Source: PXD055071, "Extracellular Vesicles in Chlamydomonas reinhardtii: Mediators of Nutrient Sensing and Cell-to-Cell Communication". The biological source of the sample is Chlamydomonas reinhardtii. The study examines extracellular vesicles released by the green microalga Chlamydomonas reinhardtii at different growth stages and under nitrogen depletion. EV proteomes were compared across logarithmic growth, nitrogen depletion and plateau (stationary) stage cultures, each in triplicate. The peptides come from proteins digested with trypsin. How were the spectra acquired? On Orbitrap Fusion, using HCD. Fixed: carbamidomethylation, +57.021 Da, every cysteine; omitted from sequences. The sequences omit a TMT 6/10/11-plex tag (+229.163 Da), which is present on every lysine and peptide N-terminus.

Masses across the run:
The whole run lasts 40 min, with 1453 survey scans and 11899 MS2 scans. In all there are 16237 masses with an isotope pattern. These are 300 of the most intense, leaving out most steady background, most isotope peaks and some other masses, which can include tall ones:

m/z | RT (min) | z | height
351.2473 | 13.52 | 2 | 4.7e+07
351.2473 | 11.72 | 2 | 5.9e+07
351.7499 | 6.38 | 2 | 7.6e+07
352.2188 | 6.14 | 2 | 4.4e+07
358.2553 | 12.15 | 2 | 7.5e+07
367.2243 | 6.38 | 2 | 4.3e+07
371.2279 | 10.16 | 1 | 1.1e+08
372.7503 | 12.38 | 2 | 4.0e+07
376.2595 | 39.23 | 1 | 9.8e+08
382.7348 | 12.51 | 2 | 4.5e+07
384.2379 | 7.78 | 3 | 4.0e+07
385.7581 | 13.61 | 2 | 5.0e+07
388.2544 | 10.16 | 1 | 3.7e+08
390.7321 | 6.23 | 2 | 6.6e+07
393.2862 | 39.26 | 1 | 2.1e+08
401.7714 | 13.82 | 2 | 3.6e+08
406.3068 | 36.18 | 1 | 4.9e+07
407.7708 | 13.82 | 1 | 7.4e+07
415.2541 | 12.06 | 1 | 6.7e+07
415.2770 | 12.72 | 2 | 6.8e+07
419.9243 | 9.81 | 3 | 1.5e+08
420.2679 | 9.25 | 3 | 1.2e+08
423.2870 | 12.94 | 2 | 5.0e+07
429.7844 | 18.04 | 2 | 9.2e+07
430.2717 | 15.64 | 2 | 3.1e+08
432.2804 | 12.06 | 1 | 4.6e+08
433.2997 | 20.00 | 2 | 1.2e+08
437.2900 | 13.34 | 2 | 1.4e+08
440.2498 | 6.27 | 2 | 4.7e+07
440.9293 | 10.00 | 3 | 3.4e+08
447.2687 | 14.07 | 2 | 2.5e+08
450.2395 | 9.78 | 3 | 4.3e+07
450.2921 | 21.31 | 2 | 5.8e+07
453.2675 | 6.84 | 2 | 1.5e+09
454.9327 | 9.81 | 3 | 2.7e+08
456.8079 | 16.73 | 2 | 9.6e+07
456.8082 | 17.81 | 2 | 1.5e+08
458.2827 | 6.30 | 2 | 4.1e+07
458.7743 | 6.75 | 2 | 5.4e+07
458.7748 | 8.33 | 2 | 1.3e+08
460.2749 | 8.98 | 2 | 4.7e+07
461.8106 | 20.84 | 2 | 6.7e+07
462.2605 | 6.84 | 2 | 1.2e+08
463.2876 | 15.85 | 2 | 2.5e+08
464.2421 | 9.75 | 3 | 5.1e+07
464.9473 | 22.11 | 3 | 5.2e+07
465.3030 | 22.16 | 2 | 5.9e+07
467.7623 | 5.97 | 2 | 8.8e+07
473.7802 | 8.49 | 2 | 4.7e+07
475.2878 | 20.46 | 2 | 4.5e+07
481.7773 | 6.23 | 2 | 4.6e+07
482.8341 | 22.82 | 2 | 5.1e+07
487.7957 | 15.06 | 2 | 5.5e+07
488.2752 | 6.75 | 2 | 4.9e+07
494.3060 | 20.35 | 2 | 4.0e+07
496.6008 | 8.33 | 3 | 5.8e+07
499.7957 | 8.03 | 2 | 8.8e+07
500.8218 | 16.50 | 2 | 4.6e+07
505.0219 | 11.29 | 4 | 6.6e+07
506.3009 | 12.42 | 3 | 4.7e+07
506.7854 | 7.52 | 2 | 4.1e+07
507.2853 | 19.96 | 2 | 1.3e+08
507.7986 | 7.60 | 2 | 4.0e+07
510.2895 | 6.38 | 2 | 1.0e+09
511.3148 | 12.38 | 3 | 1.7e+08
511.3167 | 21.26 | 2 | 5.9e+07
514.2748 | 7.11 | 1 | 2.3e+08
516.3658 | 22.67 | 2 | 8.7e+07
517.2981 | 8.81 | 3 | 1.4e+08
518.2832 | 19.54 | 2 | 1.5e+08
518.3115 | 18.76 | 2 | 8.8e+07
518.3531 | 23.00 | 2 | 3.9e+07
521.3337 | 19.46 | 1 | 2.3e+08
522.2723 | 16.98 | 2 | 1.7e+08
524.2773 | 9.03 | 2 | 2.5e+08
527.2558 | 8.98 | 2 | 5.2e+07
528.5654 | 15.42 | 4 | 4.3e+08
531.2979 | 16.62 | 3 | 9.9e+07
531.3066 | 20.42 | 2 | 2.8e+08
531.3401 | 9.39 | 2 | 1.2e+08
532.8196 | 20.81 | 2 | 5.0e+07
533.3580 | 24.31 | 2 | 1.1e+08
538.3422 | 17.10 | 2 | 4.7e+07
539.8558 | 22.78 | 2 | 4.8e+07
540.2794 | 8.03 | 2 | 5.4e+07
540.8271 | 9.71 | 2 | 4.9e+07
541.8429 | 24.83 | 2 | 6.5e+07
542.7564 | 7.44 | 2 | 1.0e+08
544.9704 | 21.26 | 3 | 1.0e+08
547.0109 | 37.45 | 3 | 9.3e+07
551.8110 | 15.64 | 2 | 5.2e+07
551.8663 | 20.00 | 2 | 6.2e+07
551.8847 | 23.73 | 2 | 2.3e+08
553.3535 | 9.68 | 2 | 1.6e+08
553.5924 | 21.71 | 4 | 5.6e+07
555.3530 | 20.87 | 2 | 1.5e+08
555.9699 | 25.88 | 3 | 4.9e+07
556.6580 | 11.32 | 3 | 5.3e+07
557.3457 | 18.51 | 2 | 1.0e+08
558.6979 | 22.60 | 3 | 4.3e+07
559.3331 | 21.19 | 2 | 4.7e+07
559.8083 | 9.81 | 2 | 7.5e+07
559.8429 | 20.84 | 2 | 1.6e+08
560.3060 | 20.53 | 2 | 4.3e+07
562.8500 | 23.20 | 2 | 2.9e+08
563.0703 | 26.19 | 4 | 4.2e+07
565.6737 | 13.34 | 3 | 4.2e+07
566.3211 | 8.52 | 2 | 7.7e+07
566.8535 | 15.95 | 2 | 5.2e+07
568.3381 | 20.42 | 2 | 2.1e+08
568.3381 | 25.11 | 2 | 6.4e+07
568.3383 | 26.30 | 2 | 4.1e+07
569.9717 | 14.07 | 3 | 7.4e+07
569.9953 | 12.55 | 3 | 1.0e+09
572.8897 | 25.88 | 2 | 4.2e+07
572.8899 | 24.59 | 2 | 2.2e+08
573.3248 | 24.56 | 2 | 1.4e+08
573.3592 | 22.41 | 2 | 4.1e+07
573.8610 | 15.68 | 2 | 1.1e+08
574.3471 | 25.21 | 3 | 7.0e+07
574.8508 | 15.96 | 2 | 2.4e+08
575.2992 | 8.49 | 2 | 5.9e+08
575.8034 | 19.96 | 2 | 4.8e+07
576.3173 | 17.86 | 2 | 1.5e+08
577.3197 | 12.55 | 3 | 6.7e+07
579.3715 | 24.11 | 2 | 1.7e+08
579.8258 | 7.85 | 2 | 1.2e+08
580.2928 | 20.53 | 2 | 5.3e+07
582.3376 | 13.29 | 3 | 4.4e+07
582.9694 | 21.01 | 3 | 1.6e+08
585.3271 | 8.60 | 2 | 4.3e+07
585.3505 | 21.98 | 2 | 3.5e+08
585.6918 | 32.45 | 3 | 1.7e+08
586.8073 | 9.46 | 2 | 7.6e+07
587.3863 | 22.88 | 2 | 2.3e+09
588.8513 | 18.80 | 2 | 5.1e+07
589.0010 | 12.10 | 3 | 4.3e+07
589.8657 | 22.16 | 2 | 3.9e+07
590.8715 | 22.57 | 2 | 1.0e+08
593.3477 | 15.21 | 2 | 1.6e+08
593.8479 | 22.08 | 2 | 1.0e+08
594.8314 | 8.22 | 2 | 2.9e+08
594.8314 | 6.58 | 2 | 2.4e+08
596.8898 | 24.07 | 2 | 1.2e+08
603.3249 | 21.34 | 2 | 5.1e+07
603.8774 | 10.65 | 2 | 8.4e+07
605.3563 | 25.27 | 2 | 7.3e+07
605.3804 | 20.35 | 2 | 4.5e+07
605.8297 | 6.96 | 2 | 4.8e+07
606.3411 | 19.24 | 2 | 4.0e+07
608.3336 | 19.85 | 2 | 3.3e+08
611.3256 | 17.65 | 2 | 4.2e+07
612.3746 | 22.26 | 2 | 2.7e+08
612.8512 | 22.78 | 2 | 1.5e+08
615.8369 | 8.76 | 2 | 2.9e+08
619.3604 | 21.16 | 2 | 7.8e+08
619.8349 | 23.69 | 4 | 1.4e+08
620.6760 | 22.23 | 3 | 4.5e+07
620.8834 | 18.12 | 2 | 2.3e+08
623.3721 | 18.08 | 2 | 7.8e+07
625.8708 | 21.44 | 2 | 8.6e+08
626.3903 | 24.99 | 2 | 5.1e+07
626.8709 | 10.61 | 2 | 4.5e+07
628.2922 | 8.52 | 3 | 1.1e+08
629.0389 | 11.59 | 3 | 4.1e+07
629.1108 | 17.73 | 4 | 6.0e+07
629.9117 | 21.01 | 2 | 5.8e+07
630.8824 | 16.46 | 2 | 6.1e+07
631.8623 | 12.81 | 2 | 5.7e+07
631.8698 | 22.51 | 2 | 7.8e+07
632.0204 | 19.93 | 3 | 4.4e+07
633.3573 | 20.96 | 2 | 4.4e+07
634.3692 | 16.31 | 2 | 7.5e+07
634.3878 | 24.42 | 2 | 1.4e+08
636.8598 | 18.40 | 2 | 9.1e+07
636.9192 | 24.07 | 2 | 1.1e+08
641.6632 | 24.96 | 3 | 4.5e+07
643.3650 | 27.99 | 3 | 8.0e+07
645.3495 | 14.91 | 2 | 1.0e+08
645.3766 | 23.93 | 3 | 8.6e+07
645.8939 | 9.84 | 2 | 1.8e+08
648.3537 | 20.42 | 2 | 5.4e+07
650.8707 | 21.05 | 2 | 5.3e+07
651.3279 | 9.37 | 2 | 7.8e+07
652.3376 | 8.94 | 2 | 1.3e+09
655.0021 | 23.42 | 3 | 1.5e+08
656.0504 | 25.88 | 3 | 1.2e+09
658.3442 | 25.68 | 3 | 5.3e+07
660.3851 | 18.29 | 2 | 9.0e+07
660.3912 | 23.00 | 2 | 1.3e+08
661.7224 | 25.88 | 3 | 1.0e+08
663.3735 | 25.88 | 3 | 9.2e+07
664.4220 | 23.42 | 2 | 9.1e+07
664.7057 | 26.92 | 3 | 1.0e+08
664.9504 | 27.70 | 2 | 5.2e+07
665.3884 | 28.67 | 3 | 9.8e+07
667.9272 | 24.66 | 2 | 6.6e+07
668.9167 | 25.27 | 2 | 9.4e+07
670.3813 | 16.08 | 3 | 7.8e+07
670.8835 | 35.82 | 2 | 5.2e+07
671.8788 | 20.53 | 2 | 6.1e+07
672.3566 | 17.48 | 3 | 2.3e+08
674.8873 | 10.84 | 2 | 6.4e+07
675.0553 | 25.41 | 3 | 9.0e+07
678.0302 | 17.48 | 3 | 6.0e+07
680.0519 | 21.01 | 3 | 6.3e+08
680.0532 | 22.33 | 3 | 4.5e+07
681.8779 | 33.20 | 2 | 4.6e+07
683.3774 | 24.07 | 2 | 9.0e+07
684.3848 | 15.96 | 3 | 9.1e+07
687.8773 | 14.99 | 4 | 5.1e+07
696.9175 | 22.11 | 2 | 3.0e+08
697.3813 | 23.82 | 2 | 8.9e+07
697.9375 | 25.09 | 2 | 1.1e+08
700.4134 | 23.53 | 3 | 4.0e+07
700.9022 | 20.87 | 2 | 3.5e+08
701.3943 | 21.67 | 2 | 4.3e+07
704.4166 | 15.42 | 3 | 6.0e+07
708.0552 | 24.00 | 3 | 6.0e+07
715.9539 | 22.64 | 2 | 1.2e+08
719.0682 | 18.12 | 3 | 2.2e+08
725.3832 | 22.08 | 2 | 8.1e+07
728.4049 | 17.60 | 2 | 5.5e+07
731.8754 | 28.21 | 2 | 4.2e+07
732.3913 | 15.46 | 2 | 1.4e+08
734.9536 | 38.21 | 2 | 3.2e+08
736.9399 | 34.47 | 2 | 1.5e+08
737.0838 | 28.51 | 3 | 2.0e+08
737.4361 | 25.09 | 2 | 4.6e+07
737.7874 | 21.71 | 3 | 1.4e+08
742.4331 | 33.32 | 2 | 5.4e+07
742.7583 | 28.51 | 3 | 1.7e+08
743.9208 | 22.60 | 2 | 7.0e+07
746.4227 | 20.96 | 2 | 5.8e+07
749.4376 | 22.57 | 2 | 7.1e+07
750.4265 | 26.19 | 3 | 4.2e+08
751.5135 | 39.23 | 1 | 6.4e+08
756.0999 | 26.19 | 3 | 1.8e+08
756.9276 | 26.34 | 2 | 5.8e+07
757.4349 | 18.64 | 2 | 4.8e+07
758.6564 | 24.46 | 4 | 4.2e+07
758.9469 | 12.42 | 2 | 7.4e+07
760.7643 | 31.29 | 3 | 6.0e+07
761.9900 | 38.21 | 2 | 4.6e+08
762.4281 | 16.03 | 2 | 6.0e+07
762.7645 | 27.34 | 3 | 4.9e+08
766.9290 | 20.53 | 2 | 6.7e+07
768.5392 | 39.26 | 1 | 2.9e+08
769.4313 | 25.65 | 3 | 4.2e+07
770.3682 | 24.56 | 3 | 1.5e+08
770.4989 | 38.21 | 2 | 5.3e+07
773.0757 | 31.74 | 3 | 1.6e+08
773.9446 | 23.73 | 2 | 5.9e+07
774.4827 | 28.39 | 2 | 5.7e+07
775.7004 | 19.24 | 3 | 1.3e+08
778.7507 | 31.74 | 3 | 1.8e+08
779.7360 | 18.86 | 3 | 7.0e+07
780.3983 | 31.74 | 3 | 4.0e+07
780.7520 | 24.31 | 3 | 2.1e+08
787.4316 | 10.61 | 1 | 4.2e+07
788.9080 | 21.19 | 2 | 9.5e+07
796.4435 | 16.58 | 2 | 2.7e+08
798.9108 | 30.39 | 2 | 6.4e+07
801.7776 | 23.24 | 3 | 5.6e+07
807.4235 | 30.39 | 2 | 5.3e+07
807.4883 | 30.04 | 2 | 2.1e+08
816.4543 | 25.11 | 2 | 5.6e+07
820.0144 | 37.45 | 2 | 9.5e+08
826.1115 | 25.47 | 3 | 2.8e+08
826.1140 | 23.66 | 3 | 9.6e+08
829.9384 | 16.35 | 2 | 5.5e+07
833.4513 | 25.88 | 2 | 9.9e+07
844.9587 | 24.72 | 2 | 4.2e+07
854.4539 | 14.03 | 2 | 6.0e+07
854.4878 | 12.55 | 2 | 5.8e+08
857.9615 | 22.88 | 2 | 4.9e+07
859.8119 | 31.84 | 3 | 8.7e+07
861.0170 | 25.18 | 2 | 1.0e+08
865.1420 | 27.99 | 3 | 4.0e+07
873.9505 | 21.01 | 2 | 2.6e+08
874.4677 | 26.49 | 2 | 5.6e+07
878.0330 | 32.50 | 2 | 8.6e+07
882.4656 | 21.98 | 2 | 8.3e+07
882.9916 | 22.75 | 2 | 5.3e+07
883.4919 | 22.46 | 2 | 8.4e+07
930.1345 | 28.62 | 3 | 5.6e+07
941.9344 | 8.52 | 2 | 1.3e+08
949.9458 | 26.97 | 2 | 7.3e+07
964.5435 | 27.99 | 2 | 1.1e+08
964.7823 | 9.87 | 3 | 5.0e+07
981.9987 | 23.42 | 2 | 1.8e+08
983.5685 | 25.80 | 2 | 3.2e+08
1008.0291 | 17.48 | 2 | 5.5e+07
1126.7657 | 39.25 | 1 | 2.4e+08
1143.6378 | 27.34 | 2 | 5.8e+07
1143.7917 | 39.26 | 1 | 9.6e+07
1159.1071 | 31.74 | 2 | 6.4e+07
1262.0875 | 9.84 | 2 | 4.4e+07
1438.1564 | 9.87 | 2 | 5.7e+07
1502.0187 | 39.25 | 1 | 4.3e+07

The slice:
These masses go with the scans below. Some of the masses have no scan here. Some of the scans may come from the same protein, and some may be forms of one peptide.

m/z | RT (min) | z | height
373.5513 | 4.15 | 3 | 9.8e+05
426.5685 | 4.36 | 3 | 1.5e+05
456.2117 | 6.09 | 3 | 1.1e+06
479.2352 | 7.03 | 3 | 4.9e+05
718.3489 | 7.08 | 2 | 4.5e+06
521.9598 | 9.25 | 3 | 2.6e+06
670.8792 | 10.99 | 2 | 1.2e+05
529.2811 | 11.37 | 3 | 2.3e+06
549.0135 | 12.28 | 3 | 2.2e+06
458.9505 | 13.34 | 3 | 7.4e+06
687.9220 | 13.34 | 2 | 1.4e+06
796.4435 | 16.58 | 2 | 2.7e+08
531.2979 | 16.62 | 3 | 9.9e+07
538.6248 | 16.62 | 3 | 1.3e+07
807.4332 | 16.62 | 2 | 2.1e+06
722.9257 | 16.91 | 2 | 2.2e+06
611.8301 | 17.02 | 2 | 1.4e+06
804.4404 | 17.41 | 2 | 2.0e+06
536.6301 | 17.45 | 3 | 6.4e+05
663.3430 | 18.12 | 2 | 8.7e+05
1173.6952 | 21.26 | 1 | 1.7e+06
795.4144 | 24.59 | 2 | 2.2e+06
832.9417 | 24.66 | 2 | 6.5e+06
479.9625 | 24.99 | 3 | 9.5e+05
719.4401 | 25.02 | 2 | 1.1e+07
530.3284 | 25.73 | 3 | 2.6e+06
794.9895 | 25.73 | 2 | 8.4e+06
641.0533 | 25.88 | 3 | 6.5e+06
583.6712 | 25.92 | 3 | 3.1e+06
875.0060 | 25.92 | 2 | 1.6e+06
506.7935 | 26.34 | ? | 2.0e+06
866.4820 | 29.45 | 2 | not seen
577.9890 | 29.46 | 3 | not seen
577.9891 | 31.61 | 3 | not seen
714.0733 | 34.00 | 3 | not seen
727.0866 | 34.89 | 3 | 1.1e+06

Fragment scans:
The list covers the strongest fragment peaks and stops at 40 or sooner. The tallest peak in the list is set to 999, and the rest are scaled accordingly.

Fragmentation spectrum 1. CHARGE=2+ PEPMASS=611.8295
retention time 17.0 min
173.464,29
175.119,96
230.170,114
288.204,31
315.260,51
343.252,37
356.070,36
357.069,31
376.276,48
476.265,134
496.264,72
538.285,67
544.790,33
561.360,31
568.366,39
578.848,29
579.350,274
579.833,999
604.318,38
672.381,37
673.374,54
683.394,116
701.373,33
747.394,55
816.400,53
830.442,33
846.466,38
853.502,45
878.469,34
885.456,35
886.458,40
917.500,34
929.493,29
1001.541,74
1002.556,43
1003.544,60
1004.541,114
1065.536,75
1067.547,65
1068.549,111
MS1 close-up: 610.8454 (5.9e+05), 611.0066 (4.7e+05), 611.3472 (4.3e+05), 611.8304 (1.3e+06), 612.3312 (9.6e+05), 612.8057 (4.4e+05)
Assignments:
precursor-CH4SO 2+ 579.833
y(4) 476.265
b(5)-CH4SO 683.394
cleaved tag 230.170
y(1) 175.119
b(5) 747.394
y(8)-CH4SO 816.400
a(1) 315.260
b(7)-CH4SO 853.502
b(4)-CH4SO 568.366
b(6) 846.466
b(1) 343.252
b(7) 917.500
Match: LM[Oxidation]AADVAMR
Posterior probability: 90%

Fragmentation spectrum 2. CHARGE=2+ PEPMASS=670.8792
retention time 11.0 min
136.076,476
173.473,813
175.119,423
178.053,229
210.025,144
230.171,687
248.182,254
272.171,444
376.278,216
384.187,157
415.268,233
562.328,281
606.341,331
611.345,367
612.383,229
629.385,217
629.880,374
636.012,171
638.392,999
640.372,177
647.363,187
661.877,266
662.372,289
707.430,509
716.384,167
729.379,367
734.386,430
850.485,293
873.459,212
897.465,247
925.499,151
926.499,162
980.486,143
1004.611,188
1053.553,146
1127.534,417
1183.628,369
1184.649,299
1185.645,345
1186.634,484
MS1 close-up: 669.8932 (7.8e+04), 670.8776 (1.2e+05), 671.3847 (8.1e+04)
Assignments:
cleaved tag 230.171
y(1) 175.119
b(5) 729.379
precursor-NH3 2+ 662.372
precursor-H2O 2+ 661.877
y(5) 612.383
y(8) 926.499
b(7) 925.499
b(8) 1053.553
Match: NAQGEPVQIR
Posterior probability: 99%

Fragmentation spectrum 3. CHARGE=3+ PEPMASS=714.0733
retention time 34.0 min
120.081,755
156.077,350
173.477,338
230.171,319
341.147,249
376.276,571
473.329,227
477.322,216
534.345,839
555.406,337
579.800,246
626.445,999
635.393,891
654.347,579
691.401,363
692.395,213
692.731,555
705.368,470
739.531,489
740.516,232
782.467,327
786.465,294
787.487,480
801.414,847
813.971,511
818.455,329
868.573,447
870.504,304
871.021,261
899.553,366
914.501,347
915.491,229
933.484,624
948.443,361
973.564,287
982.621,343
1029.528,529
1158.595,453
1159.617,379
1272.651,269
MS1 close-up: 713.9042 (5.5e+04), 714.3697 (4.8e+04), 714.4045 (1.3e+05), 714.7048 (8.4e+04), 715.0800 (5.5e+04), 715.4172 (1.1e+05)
Assignments:
b(4) 626.445
y(8) 933.484
b(5) 739.531
y(6) 705.368
y(10) 1158.595
b(6) 868.573
b(7) 982.621
b(3) 555.406
y(7) 818.455
cleaved tag 230.171
y(11) 1272.651
internal ENP 341.147
y(10) 2+ 579.800
Match: IIVAIENPQDICVLSAR
Posterior probability: 99%

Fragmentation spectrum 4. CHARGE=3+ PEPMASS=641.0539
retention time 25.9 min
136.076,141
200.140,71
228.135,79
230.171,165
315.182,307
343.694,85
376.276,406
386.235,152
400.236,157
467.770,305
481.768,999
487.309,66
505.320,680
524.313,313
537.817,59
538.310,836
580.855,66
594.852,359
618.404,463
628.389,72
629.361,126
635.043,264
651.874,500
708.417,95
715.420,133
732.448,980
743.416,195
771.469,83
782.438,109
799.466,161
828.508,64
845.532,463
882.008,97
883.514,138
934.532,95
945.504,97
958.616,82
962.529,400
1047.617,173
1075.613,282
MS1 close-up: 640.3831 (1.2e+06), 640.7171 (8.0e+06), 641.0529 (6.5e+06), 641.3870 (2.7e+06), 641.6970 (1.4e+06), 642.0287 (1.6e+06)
Assignments:
b(6) 2+ 481.768
y(4) 732.448
b(7) 2+ 538.310
y(2) 505.320
b(9) 2+ 651.874
y(3) 618.404
y(5) 845.532
y(1) 376.276
b(6) 962.529
b(8) 2+ 594.852
b(3) 2+ 315.182
b(7) 1075.613
precursor-NH3 3+ 635.043
a(7) 1047.617
cleaved tag 230.171
b(5) 799.466
b(5) 2+ 400.236
immonium Y 136.076
y(4)-NH3 715.420
b(3) 629.361
b(5)-NH3 782.438
b(6)-NH3 945.504
a(6) 934.532
b(10) 2+ 708.417
b(4) 2+ 343.694
a(5) 771.469
y(6) 958.616
internal IN 228.135
internal IN-CO 200.140
y(2)-H2O 487.309
y(5)-NH3 828.508
Match: RQDGIYIINLEK selected as M+1
Posterior probability: 99%

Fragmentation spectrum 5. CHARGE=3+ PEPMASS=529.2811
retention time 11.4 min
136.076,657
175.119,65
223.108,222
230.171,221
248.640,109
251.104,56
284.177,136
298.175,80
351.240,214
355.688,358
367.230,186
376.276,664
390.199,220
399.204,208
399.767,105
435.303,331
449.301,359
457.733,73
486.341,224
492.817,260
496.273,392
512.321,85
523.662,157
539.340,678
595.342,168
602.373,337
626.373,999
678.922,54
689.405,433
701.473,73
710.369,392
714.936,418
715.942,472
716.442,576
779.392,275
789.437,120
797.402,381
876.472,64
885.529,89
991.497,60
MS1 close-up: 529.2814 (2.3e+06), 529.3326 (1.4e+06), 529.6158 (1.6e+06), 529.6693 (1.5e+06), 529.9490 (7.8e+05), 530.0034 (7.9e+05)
Assignments:
y(3) 626.373
y(2) 539.340
y(1) 376.276
immonium Y 136.076
b(4) 710.369
b(2) 496.273
b(5) 797.402
b(4) 2+ 355.688
b(5)-H2O 779.392
internal SY-CO 223.108
cleaved tag 230.171
b(5)-H2O 2+ 390.199
b(5) 2+ 399.204
b(1) 367.230
b(3) 595.342
y(4) 789.437
b(2) 2+ 248.640
b(3) 2+ 298.175
y(5) 876.472
y(6) 991.497
internal SY 251.104
Match: HEVDSYSYK
Posterior probability: 99%

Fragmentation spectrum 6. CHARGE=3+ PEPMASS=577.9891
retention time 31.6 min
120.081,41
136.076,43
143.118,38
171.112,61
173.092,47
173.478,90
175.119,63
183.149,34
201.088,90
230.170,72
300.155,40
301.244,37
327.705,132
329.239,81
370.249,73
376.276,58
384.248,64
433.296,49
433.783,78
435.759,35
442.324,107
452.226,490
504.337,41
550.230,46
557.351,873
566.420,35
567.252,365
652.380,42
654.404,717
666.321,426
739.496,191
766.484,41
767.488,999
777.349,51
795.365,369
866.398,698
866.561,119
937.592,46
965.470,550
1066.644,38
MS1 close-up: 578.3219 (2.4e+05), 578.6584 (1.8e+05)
Assignments:
b(5) 767.488
b(3) 557.351
b(4) 654.404
y(8) 866.398
y(9) 965.470
y(4) 452.226
y(6) 666.321
y(7) 795.365
y(5) 567.252
a(5) 739.496
b(6) 866.561
b(2) 442.324
internal AE 201.088
b(1) 329.239
cleaved tag 230.170
y(1) 175.119
internal VA 171.112
y(7)-H2O 777.349
internal AE-CO 173.092
y(5)-NH3 550.230
b(7) 937.592
immonium Y 136.076
internal VAE 300.155
b(8) 1066.644
internal VA-CO 143.118
a(1) 301.244
Match: VLDPIVAEVN[Deamidated]GGYR
Posterior probability: 99%

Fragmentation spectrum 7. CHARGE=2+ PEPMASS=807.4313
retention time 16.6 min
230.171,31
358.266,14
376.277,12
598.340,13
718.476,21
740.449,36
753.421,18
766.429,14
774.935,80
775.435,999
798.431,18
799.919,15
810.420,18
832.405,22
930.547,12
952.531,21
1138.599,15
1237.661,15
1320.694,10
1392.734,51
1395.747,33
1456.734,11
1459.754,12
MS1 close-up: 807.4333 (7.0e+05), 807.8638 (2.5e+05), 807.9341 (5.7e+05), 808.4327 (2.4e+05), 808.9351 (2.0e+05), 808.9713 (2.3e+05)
Assignments:
precursor-CH4SO 2+ 775.435
cleaved tag 230.171
b(6)-CH4SO 832.405
y(7) 952.531
y(5) 718.476
precursor-H2O 2+ 798.431
y(10) 1237.661
y(9) 1138.599
y(1)-H2O 358.266
b(4)-CH4SO 598.340
y(1) 376.277
Match: M[Oxidation]VGEPDIAGTK with a sodium ion in place of a proton (+21.982 Da) (unlocalised)
Posterior probability: 40%
Other contenders: something else, probability 60%

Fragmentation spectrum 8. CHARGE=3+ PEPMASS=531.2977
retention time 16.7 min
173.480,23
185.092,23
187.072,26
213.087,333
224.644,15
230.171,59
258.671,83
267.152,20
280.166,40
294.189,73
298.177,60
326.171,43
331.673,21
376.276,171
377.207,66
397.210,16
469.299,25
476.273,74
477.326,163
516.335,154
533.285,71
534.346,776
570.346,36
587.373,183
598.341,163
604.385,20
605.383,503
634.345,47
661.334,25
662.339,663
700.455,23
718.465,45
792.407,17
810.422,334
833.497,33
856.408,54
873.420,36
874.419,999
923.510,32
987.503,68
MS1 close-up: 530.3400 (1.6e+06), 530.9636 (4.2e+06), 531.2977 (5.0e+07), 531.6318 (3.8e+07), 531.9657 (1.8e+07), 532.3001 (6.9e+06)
Assignments:
b(6) 874.419
y(3) 534.346
b(4) 662.339
y(4) 605.383
b(6)-CH4SO 810.422
internal PD 213.087
y(4)-H2O 587.373
y(1) 376.276
b(4)-CH4SO 598.341
y(2) 477.326
y(3)-H2O 516.335
y(3)-H2O 2+ 258.671
b(2) 476.273
y(4)-H2O 2+ 294.189
b(7) 987.503
b(1) 377.207
cleaved tag 230.171
b(6)-H2O 856.408
a(4) 634.345
y(5) 718.465
internal PDI 326.171
y(6) 833.497
b(7)-CH4SO 923.510
internal GE 187.072
b(3)-CH4SO 469.299
y(5)-H2O 700.455
internal PD-CO 185.092
internal PDIA 397.210
Match: M[Oxidation]VGEPDIAGTK
Posterior probability: 99%

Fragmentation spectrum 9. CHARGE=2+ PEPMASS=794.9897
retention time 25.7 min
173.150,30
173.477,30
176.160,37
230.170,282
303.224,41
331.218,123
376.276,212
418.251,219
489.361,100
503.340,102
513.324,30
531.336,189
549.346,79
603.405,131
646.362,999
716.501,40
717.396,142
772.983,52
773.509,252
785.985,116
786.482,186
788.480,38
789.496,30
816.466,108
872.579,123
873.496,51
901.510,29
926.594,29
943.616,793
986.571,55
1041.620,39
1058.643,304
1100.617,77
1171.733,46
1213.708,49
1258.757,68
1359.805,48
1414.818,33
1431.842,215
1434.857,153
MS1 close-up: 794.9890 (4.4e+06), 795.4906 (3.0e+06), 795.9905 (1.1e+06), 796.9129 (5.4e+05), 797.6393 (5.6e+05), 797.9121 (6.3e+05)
Assignments:
b(4) 646.362
y(7) 943.616
y(8) 1058.643
cleaved tag 230.170
y(5) 773.509
b(2) 418.251
y(1) 376.276
b(3) 531.336
precursor-NH3 2+ 786.482
b(5) 717.396
y(3) 603.405
y(6) 872.579
b(1) 331.218
precursor-H2O 2+ 785.985
b(6) 816.466
a(3) 503.340
y(2) 489.361
b(9) 1100.617
y(10) 1258.757
b(8) 986.571
b(7) 873.496
b(10) 1213.708
y(9) 1171.733
a(1) 303.224
y(8)-NH3 1041.620
b(3)-H2O 513.324
y(7)-NH3 926.594
Match: TSIDAVGLNLK
Posterior probability: 99%

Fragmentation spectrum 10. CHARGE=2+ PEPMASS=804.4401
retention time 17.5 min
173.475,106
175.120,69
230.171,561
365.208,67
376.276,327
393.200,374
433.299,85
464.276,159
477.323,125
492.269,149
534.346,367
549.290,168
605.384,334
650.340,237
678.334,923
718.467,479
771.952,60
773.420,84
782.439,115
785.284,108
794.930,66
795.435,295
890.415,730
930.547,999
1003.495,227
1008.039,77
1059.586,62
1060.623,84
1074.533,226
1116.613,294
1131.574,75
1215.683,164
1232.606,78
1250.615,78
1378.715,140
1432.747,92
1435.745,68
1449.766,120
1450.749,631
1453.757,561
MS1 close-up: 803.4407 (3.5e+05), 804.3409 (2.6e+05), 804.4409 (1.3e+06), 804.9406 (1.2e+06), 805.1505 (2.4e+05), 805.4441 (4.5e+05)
Compared with scan 8, the neutral mass is about 15.99 Da heavier. Shared peaks include scan 8's y(1), y(2), y(3), y(4) and y(5). Shifted by that mass: that scan's b(1) to 393.200, b(2) to 492.269, b(4) to 678.334, b(6) to 890.415, b(7) to 1003.495.
Assignments:
y(7) 930.547
b(4) 678.334
b(6) 890.415
cleaved tag 230.171
y(5) 718.467
b(1) 393.200
y(3) 534.346
y(4) 605.384
y(1) 376.276
precursor-H2O 2+ 795.435
y(9) 1116.613
a(4) 650.340
b(7) 1003.495
b(8) 1074.533
b(3) 549.290
y(10) 1215.683
a(2) 464.276
b(2) 492.269
y(2) 477.323
b(10) 1232.606
a(1) 365.208
y(8) 1059.586
Match: M[Dioxidation]VGEPDIAGTK
Posterior probability: 90%

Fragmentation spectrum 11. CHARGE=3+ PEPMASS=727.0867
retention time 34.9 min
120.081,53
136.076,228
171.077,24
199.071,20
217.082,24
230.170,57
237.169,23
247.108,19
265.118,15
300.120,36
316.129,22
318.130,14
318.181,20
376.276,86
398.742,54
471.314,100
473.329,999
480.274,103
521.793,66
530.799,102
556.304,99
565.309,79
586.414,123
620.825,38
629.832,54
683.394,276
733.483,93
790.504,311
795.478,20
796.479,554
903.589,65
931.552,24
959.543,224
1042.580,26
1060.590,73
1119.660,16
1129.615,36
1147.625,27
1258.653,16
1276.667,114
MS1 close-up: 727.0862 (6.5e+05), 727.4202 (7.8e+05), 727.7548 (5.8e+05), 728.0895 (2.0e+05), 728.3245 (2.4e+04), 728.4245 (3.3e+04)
Assignments:
y(2) 473.329
b(6) 796.479
y(5) 790.504
b(5) 683.394
immonium Y 136.076
b(7) 959.543
y(3) 586.414
b(10) 1276.667
b(3) 471.314
y(4) 733.483
y(1) 376.276
b(8) 1060.590
y(6) 903.589
cleaved tag 230.170
immonium F 120.081
internal TSE-H2O 300.120
b(9)-H2O 1129.615
b(9) 1147.625
b(8)-H2O 1042.580
a(7) 931.552
internal SE 217.082
y(2) 2+ 237.169
internal IGF 318.181
internal SE-H2O 199.071
internal YT-H2O 247.108
y(8) 1119.660
b(10)-H2O 1258.653
internal YT 265.118
internal TSE 318.130
Match: LGAPDLYTSEIGFLPK
Posterior probability: 99%

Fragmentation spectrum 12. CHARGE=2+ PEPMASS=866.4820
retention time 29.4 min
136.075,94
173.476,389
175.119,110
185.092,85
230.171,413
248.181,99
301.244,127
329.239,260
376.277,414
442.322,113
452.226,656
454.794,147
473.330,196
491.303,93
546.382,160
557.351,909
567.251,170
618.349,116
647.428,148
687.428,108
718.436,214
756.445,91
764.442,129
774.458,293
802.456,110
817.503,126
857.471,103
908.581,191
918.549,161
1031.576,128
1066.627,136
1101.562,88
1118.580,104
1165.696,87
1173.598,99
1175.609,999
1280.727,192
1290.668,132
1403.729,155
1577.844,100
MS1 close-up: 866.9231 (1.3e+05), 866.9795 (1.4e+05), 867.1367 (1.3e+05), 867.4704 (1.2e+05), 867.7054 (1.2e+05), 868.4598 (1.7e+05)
The same neutral mass as scan 6, in a different charge state, but 2 min earlier. The peaks in common include that scan's b(1), b(2), b(3), b(8), y(1), y(4) and y(5).
Assignments:
y(11) 1175.609
b(3) 557.351
y(4) 452.226
cleaved tag 230.171
b(1) 329.239
b(10) 1280.727
y(5) 567.251
y(13) 1403.729
b(8) 1066.627
a(1) 301.244
b(2) 442.322
y(1) 175.119
precursor-H2O 2+ 857.471
immonium Y 136.075
b(9) 1165.696
Match: VLDPIVAEVN[Deamidated]GGYR
Posterior probability: 99%

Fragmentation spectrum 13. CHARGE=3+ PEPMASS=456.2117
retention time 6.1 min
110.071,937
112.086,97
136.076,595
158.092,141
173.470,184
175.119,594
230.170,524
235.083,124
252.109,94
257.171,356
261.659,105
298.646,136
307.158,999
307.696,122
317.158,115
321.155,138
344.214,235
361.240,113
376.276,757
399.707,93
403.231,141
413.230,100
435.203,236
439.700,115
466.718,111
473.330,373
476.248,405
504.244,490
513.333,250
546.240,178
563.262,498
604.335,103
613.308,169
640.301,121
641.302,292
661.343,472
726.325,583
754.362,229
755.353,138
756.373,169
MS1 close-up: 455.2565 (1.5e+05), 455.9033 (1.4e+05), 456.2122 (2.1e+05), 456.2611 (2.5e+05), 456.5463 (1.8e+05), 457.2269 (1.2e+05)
Assignments:
immonium H 110.071
immonium Y 136.076
y(1) 175.119
y(5) 726.325
cleaved tag 230.170
y(4) 563.262
b(2) 504.244
a(2) 476.248
b(3) 641.302
y(3) 435.203
b(1) 344.214
y(4)-NH3 546.240
a(3) 613.308
y(1)-NH3 158.092
b(3) 2+ 321.155
b(5) 2+ 466.718
immonium R-NH3 112.086
Match: NCHYQMER
Posterior probability: 99%

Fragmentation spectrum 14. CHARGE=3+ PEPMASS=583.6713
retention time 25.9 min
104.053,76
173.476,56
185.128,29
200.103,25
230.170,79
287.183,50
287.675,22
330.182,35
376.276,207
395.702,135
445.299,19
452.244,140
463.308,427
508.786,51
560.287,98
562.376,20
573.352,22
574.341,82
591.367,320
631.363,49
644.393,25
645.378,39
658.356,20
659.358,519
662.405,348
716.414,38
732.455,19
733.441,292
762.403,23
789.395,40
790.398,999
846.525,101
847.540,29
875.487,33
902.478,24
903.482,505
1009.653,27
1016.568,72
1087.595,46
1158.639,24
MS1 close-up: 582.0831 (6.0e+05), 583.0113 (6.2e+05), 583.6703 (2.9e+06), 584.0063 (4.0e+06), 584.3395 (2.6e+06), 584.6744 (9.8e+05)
Assignments:
b(6) 790.398
b(5) 659.358
b(7) 903.482
y(2) 463.308
y(4) 662.405
y(3) 591.367
y(5) 733.441
y(1) 376.276
y(6) 846.525
b(4) 560.287
y(3)-NH3 574.341
cleaved tag 230.170
immonium M 104.053
b(8) 1016.568
y(3)-H2O 2+ 287.183
a(5) 631.363
b(9) 1087.595
y(4)-NH3 645.378
y(5)-NH3 716.414
a(7) 875.487
internal LA 185.128
y(4)-H2O 644.393
internal AQ 200.103
b(10) 1158.639
a(6) 762.403
y(3)-H2O 573.352
y(3)-NH3 2+ 287.675
y(2)-H2O 445.299
Match: DSAGVMILAAQSK
Posterior probability: 99%

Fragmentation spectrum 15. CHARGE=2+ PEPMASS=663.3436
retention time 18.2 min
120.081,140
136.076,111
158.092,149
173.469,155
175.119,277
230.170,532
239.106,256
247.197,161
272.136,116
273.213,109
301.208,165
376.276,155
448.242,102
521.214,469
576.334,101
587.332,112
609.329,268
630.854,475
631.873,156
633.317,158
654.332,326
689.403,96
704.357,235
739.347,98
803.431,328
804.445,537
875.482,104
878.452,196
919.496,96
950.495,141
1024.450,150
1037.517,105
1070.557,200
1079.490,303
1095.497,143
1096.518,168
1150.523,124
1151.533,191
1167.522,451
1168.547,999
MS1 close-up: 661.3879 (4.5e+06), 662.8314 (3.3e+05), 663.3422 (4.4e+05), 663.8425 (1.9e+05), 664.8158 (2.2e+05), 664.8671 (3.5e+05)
Assignments:
cleaved tag 230.170
b(5) 803.431
precursor-H2O 2+ 654.332
y(1) 175.119
b(4) 704.357
y(9) 878.452
b(3) 633.317
y(1)-NH3 158.092
b(6) 950.495
immonium F 120.081
y(3)-NH3 272.136
b(7) 1037.517
b(1) 448.242
Match: W[Dioxidation]GQAVFSGGR
Posterior probability: 90%

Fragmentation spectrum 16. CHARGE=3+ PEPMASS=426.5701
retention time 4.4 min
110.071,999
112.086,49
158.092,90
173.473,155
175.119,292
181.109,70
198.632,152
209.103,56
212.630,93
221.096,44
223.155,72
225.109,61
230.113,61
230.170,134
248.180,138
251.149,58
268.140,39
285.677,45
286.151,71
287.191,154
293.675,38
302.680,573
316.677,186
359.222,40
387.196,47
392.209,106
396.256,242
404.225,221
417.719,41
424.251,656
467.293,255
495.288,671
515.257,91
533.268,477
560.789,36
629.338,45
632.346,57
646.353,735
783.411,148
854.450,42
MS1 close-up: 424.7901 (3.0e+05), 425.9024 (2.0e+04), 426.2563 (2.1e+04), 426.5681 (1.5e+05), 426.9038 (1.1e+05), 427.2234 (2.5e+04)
Assignments:
immonium H 110.071
y(5) 646.353
b(3) 495.288
b(2) 424.251
y(4) 533.268
y(1) 175.119
a(3) 467.293
a(2) 396.256
y(3) 404.225
b(4) 2+ 316.677
b(1) 287.191
y(6) 783.411
cleaved tag 230.170
y(6) 2+ 392.209
b(2) 2+ 212.630
y(4)-H2O 515.257
y(1)-NH3 158.092
internal HL-CO 223.155
y(2)-NH3 286.151
internal HA-CO 181.109
internal TQ 230.113
internal HL 251.149
b(4) 632.346
internal HA 209.103
immonium R-NH3 112.086
y(3)-NH3 387.196
y(7) 854.450
Match: GHAHLETQR
Posterior probability: 99%

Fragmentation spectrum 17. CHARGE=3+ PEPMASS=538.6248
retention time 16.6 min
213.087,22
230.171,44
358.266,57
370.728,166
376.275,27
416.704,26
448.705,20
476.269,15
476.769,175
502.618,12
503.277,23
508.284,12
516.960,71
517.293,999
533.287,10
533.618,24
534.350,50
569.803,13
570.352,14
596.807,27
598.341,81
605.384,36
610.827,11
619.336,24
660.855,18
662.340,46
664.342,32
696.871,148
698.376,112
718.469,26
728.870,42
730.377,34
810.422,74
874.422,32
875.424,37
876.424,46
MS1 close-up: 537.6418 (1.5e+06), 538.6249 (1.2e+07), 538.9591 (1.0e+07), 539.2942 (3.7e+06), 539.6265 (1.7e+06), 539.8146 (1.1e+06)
Compared with scan 8, the neutral mass is about 21.98 Da heavier. Recurring here: scan 8's b(2), b(4), y(1), y(3), y(4) and y(5).
Assignments:
precursor-CH4SO 3+ 517.293
y(7) 2+ 476.769
b(4)-CH4SO 598.341
y(1)-H2O 358.266
y(3) 534.350
b(4) 662.340
cleaved tag 230.171
y(4) 605.384
y(1) 376.275
y(5) 718.469
y(10) 2+ 619.336
b(2) 476.269
y(9) 2+ 569.803
y(10)-NH3 2+ 610.827
Match: M[Oxidation]VGEPDIAGTK, carrying a sodium ion in place of a proton (+21.982 Da) at an undetermined site
Posterior probability: 90%

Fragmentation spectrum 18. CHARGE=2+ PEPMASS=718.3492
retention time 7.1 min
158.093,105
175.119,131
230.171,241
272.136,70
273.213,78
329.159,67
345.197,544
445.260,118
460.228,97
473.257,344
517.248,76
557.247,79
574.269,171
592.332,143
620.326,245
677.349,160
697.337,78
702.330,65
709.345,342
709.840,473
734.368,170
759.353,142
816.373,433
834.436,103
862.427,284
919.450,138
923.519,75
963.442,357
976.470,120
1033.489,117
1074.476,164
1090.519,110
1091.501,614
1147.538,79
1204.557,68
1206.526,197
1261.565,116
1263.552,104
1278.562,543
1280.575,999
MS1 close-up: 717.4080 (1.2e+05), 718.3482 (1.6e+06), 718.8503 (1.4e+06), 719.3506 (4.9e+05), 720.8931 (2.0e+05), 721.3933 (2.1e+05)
Assignments:
y(13) 1091.501
b(1) 345.197
precursor-NH3 2+ 709.840
y(11) 816.373
y(12) 963.442
b(2) 473.257
precursor-H2O 2+ 709.345
b(6) 862.427
b(3) 620.326
cleaved tag 230.171
y(8) 574.269
b(5) 734.368
y(13)-NH3 1074.476
b(4) 677.349
a(3) 592.332
y(10) 759.353
b(7) 919.450
y(1) 175.119
b(8) 976.470
a(2) 445.260
b(9) 1033.489
b(10) 1090.519
y(1)-NH3 158.093
a(6) 834.436
y(6) 460.228
b(11) 1147.538
y(8)-NH3 557.247
y(7) 517.248
y(3)-NH3 272.136
b(12) 1204.557
y(4)-NH3 329.159
y(9) 702.330
Match: DQFGGQGGGGGGGR
Posterior probability: 99%

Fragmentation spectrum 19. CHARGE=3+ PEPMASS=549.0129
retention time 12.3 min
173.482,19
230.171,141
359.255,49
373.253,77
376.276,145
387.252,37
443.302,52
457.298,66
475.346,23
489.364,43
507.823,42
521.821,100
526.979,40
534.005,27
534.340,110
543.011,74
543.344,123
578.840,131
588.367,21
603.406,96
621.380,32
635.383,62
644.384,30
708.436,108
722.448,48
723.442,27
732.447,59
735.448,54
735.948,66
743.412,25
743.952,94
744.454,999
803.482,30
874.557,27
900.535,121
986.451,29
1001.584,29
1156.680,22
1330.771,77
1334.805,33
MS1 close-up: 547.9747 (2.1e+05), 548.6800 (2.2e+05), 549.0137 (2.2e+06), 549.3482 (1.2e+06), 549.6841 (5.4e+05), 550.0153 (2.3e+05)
Assignments:
y(1) 376.276
cleaved tag 230.171
b(7) 2+ 578.840
precursor-NH3 3+ 543.344
y(6) 900.535
b(6) 2+ 521.821
y(3) 603.406
b(3) 2+ 373.253
precursor-H2O 3+ 543.011
b(5) 2+ 457.298
b(8) 2+ 635.383
y(4) 732.447
y(2) 489.364
y(5) 803.482
y(7) 1001.584
b(7) 1156.680
Match: GKTPAENIK
Posterior probability: 99%

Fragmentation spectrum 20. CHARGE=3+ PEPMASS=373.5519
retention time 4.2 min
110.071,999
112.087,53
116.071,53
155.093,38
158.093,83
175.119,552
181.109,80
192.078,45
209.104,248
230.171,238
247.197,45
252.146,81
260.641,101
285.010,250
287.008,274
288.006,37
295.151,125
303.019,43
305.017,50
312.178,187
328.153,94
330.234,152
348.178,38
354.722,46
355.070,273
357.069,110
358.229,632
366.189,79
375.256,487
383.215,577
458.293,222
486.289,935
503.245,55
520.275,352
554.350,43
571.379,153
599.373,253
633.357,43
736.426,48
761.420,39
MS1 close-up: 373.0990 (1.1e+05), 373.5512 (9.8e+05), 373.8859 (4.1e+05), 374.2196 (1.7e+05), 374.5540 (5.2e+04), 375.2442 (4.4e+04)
Assignments:
immonium H 110.071
b(2) 486.289
b(1) 358.229
y(3) 383.215
y(1) 175.119
y(4) 520.275
b(3) 599.373
internal HA 209.104
cleaved tag 230.171
a(2) 458.293
y(2) 312.178
a(3) 571.379
a(1) 330.234
y(2)-NH3 295.151
y(4) 2+ 260.641
y(1)-NH3 158.093
internal HA-CO 181.109
y(3)-NH3 366.189
y(4)-NH3 503.245
immonium R-NH3 112.087
b(4) 736.426
y(5) 633.357
y(6) 761.420
Match: QQLHAHR
Posterior probability: 99%

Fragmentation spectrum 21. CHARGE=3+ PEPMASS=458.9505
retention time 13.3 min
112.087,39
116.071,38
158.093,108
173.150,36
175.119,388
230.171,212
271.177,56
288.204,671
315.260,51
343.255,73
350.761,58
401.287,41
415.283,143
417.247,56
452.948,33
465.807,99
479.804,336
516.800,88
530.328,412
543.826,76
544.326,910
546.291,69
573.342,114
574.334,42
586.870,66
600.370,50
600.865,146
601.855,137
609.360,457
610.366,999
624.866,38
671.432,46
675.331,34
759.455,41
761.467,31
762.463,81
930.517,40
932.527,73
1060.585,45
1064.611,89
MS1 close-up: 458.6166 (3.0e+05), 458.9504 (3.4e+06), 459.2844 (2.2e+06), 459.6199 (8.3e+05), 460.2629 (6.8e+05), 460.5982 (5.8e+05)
Assignments:
b(5) 2+ 544.326
y(2) 288.204
y(1) 175.119
b(4) 2+ 479.804
cleaved tag 230.171
b(6) 2+ 600.865
b(3) 2+ 415.283
y(1)-NH3 158.093
y(6) 2+ 516.800
b(1) 343.255
y(4) 546.291
b(2) 2+ 350.761
y(3) 417.247
y(2)-NH3 271.177
a(1) 315.260
immonium R-NH3 112.087
y(5) 675.331
precursor-H2O 3+ 452.948
Match: LKEEELR
Posterior probability: 99%

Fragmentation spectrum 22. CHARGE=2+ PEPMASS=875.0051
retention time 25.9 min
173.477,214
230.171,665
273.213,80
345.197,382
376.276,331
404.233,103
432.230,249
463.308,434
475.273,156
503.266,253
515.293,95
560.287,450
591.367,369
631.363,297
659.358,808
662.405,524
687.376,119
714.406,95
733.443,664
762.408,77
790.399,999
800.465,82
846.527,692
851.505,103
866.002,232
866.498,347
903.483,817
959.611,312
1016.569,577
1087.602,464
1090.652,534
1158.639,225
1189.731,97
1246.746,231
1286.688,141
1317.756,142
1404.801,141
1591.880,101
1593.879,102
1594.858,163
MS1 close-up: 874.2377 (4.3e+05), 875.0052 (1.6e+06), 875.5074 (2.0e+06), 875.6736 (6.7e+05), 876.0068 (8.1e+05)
The same neutral mass as scan 14, in a different charge state and at about the same time. Recurring here: scan 14's b(9), b(10), y(1), y(2), y(3), y(4), y(5) and y(6).
Assignments:
b(6) 790.399
b(7) 903.483
b(5) 659.358
y(6) 846.527
cleaved tag 230.171
y(5) 733.443
b(8) 1016.569
y(8) 1090.652
y(4) 662.405
b(9) 1087.602
b(4) 560.287
y(2) 463.308
b(1) 345.197
y(3) 591.367
precursor-NH3 2+ 866.498
y(1) 376.276
y(7) 959.611
a(5) 631.363
b(3) 503.266
b(2) 432.230
precursor-H2O 2+ 866.002
y(10) 1246.746
b(10) 1158.639
a(3) 475.273
y(12) 1404.801
a(2) 404.233
y(9) 1189.731
a(6) 762.408
Match: DSAGVMILAAQSK
Posterior probability: 99%

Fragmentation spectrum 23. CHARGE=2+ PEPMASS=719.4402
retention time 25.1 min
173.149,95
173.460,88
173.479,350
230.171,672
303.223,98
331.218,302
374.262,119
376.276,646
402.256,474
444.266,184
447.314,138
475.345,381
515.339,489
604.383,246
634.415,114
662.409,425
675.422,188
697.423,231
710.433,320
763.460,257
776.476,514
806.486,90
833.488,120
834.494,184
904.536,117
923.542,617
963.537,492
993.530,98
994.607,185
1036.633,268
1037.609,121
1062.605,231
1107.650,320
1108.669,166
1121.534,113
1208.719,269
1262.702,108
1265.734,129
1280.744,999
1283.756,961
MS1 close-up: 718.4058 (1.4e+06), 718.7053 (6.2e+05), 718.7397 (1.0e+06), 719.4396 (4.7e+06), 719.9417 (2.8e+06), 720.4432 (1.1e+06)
Assignments:
cleaved tag 230.171
y(1) 376.276
y(6) 923.542
y(5) 776.476
b(7) 963.537
b(3) 515.339
b(2) 402.256
b(4) 662.409
y(2) 475.345
precursor-H2O 2+ 710.433
b(1) 331.218
y(7) 1036.633
b(5) 763.460
y(3) 604.383
b(8) 1062.605
y(4) 675.422
b(6) 834.494
a(2) 374.262
a(4) 634.415
a(1) 303.223
Match: TALFTAEVK
Posterior probability: 99%

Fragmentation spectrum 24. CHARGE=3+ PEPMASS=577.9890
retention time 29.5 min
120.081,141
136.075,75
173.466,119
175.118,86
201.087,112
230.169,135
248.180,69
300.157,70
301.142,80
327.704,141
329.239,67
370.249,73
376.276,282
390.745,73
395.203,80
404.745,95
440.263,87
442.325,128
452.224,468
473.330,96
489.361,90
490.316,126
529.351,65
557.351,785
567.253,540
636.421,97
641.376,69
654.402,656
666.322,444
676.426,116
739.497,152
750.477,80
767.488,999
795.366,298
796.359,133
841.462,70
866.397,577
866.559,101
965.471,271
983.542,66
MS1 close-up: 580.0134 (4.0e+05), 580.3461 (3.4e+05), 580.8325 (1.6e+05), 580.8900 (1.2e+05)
The same precursor as scan 6, but 2 min earlier. The peaks in common include scan 6's b(6), y(1), y(4), y(5), y(6), y(7), y(8) and y(9).
Assignments:
b(5) 767.488
b(3) 557.351
b(4) 654.402
y(8) 866.397
y(5) 567.253
y(4) 452.224
y(6) 666.322
y(7) 795.366
y(9) 965.471
a(5) 739.497
cleaved tag 230.169
b(2) 442.325
internal AE 201.087
b(6) 866.559
y(1) 175.118
y(3) 395.203
immonium Y 136.075
internal VAE 300.157
b(1) 329.239
a(3) 529.351
Match: VLDPIVAEVN[Deamidated]GGYR
Posterior probability: 99%

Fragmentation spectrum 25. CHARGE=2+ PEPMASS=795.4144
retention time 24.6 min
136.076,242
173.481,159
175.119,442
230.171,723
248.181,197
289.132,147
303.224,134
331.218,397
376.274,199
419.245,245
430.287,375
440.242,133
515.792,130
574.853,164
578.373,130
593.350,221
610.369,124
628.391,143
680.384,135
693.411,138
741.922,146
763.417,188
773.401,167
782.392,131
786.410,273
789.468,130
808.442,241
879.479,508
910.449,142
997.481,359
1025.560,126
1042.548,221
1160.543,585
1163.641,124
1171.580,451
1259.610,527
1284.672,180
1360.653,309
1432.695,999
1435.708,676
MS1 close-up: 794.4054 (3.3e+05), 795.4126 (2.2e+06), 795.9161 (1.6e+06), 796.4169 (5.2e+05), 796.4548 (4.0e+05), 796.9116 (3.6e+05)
Assignments:
cleaved tag 230.171
y(9) 1160.543
y(10) 1259.610
b(6) 879.479
b(8) 1171.580
y(1) 175.119
b(1) 331.218
b(2) 430.287
y(8) 997.481
precursor-H2O 2+ 786.410
y(3) 419.245
immonium Y 136.076
b(5) 808.442
b(7) 1042.548
b(3) 593.350
b(9) 1284.672
y(2)-NH3 289.132
y(7) 910.449
b(4) 680.384
a(1) 303.224
y(6) 782.392
Match: TVYSQAYELMR
Posterior probability: 99%

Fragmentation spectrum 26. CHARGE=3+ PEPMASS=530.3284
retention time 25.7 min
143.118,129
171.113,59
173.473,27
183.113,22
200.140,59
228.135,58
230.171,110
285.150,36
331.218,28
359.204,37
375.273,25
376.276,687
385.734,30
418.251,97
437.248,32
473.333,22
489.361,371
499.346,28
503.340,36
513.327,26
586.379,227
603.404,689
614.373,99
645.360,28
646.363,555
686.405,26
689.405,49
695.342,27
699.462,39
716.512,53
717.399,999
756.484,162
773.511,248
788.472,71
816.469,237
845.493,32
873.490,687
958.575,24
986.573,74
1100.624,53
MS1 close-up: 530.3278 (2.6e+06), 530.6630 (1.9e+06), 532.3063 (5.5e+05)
The same neutral mass as scan 9, in a different charge state and at about the same time. The peaks in common include that scan's b(6), b(7), b(8), b(9), y(1), y(2), y(3) and y(5).
Assignments:
b(5) 717.399
y(3) 603.404
y(1) 376.276
b(7) 873.490
b(4) 646.363
y(2) 489.361
y(5) 773.511
b(6) 816.469
y(3)-NH3 586.379
y(5)-NH3 756.484
internal AV-CO 143.118
cleaved tag 230.171
b(2) 418.251
b(8) 986.573
a(6) 788.472
internal LN-CO 200.140
internal AV 171.113
internal LN 228.135
b(9) 1100.624
a(5) 689.405
y(4)-NH3 699.462
a(3) 503.340
a(7) 845.493
b(1) 331.218
b(3)-H2O 513.327
a(8) 958.575
Match: TSIDAVGLNLK
Posterior probability: 99%

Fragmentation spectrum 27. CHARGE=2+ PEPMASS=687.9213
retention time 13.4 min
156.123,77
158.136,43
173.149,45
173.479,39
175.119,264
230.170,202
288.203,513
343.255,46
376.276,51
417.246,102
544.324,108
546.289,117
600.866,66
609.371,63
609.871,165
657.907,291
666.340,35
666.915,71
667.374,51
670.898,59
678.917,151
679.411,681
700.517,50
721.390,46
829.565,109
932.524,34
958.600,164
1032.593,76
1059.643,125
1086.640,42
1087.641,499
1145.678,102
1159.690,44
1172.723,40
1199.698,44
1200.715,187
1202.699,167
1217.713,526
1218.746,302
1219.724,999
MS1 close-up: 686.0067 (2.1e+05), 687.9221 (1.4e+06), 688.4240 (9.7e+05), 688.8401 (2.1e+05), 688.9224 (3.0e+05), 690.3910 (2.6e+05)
The same neutral mass as scan 21, in a different charge state and at about the same time. Recurring here: scan 21's b(1), b(5) 2+, b(6) 2+, y(1), y(2), y(3) and y(4).
Assignments:
precursor-NH3 2+ 679.411
y(2) 288.203
b(5) 1087.641
y(1) 175.119
cleaved tag 230.170
b(6) 1200.715
b(4) 958.600
precursor-H2O 2+ 678.917
a(5) 1059.643
y(4) 546.289
b(5) 2+ 544.324
y(3) 417.246
y(6) 1032.593
b(6) 2+ 600.866
b(2) 700.517
b(1) 343.255
a(6) 1172.723
Match: LKEEELR
Posterior probability: 99%

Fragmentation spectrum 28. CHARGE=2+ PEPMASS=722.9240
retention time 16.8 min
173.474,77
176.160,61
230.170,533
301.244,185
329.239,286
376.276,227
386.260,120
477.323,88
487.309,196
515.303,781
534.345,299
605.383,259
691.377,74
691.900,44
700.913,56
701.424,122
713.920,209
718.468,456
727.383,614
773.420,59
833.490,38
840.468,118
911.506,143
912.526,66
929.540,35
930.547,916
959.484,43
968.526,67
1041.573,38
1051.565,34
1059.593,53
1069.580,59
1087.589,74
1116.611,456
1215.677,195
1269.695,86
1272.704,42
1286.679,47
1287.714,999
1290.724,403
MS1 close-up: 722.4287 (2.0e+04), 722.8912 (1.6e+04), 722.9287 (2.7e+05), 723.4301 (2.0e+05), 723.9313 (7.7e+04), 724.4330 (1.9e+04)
Compared with scan 8, the neutral mass is about 147.04 Da lighter. The peaks in common include scan 8's y(1), y(2), y(3), y(4), y(5) and y(6). Shifted by that mass: that scan's b(2) to 329.239 (b(1) here), b(4) to 515.303 (b(3) here), b(6) to 727.383 (b(5) here), b(7) to 840.468 (b(6) here).
Assignments:
y(7) 930.547
b(3) 515.303
b(5) 727.383
cleaved tag 230.170
y(9) 1116.611
y(5) 718.468
y(3) 534.345
b(1) 329.239
y(4) 605.383
y(1) 376.276
precursor-H2O 2+ 713.920
a(3) 487.309
a(1) 301.244
b(7) 911.506
b(2) 386.260
b(6) 840.468
y(2) 477.323
b(8) 968.526
b(9) 1069.580
y(8) 1059.593
y(8)-H2O 1041.573
y(6) 833.490
b(9)-H2O 1051.565
Match: VGEPDIAGTK
Posterior probability: 99%

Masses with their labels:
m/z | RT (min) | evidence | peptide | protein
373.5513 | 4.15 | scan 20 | QQLHAHR | SAM domain-containing protein (A0A2K3D937)
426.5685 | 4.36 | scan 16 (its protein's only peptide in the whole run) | GHAHLETQR | Glucosidase II subunit alpha (A0A2K3DYA8) (rests on one peptide)
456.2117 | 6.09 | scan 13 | NCHYQMER | CHLREDRAFT_126059
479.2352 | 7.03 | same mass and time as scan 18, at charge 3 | DQFGGQGGGGGGGR | Uncharacterized protein (A0A2K3CQB1)
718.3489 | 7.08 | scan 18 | DQFGGQGGGGGGGR | Uncharacterized protein (A0A2K3CQB1)
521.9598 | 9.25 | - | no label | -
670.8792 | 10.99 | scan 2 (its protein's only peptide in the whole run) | NAQGEPVQIR | guanylate cyclase (A0A2K3CSP9) (rests on one peptide)
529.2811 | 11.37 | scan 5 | HEVDSYSYK | Amine oxidase (A0A2K3CZT6)
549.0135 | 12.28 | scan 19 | GKTPAENIK | rpoB1
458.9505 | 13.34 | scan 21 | LKEEELR | Uncharacterized protein (A0A2K3CQB1)
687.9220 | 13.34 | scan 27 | LKEEELR | Uncharacterized protein (A0A2K3CQB1)
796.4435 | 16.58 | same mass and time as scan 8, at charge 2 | M[Oxidation]VGEPDIAGTK | GP1
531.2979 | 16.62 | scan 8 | M[Oxidation]VGEPDIAGTK | GP1
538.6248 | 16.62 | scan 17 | M[Oxidation]VGEPDIAGTK plus a sodium ion in place of a proton (+21.982 Da), site not determined | GP1
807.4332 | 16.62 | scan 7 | M[Oxidation]VGEPDIAGTK and a sodium ion in place of a proton (+21.982 Da), position not fixed by the fragments (only a guess) | GP1, if the peptide is right
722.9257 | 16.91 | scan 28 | VGEPDIAGTK | GP1
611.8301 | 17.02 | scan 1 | LM[Oxidation]AADVAMR | FAS1 domain-containing protein (A0A2K3DP33)
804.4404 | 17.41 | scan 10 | M[Dioxidation]VGEPDIAGTK | GP1
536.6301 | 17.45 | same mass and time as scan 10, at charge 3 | M[Dioxidation]VGEPDIAGTK | GP1
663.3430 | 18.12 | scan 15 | W[Dioxidation]GQAVFSGGR | GP1
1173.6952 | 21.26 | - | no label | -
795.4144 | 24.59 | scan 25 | TVYSQAYELMR | SAM domain-containing protein (A0A2K3D937)
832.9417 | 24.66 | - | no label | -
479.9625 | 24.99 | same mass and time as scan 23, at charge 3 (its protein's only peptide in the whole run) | TALFTAEVK | Uncharacterized protein (A8I9I9) (rests on one peptide)
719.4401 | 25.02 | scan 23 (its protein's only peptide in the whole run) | TALFTAEVK | Uncharacterized protein (A8I9I9) (rests on one peptide)
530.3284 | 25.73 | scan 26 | TSIDAVGLNLK | GP1
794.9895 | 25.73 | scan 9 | TSIDAVGLNLK | GP1
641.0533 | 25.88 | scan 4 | RQDGIYIINLEK selected as M+1 | CHLREDRAFT_126059
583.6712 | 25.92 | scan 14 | DSAGVMILAAQSK | FAS1 domain-containing protein (A0A2K3DP33)
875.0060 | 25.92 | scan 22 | DSAGVMILAAQSK | FAS1 domain-containing protein (A0A2K3DP33)
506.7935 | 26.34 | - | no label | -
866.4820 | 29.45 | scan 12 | VLDPIVAEVN[Deamidated]GGYR | Amine oxidase (A0A2K3CZT6)
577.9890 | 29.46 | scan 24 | VLDPIVAEVN[Deamidated]GGYR | Amine oxidase (A0A2K3CZT6)
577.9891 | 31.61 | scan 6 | VLDPIVAEVN[Deamidated]GGYR | Amine oxidase (A0A2K3CZT6)
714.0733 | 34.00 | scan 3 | IIVAIENPQDICVLSAR | CHLREDRAFT_126059
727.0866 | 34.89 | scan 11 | LGAPDLYTSEIGFLPK | rpoB1

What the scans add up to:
- Scans 1, 14 and 22: 2 peptides of FAS1 domain-containing protein (CHLRE_06g278170v5, A0A2K3DP33). These scans cover residues 159-171 and 289-297 of its 1299 residues.
- Scans 3, 4 and 13: 3 peptides of Small ribosomal subunit protein uS2 (CHLREDRAFT_126059, A8IB25). These scans cover residues 24-31, 37-48 and 59-75 of its 279 residues.
- Scans 5, 6, 12 and 24: 2 peptides of Amine oxidase (CHLRE_13g572750v5, A0A2K3CZT6). These scans cover residues 205-218 and 597-605 of its 869 residues.
- Scans 8, 9, 10, 15, 17, 26 and 28: 4 peptides of Vegetative cell wall protein gp1 (GP1, Q9FPQ6). These scans cover residues 411-421, 439-448 and 545-555 of its 555 residues. Scan 7 may belong here too.
- Scans 11 and 19: 2 peptides of DNA-directed RNA polymerase subunit beta N-terminal section (rpoB1, Q8HTL6). These scans cover residues 408-416 and 700-715 of its 822 residues.
- Scans 18, 21 and 27: 2 peptides of Uncharacterized protein (CHLRE_17g721250v5, A0A2K3CQB1). These scans cover residues 294-300 and 351-364 of its 443 residues.
- Scans 20 and 25: 2 peptides of SAM domain-containing protein (CHLRE_10g419950v5, A0A2K3D937). These scans cover residues 362-372 and 529-535 of its 576 residues.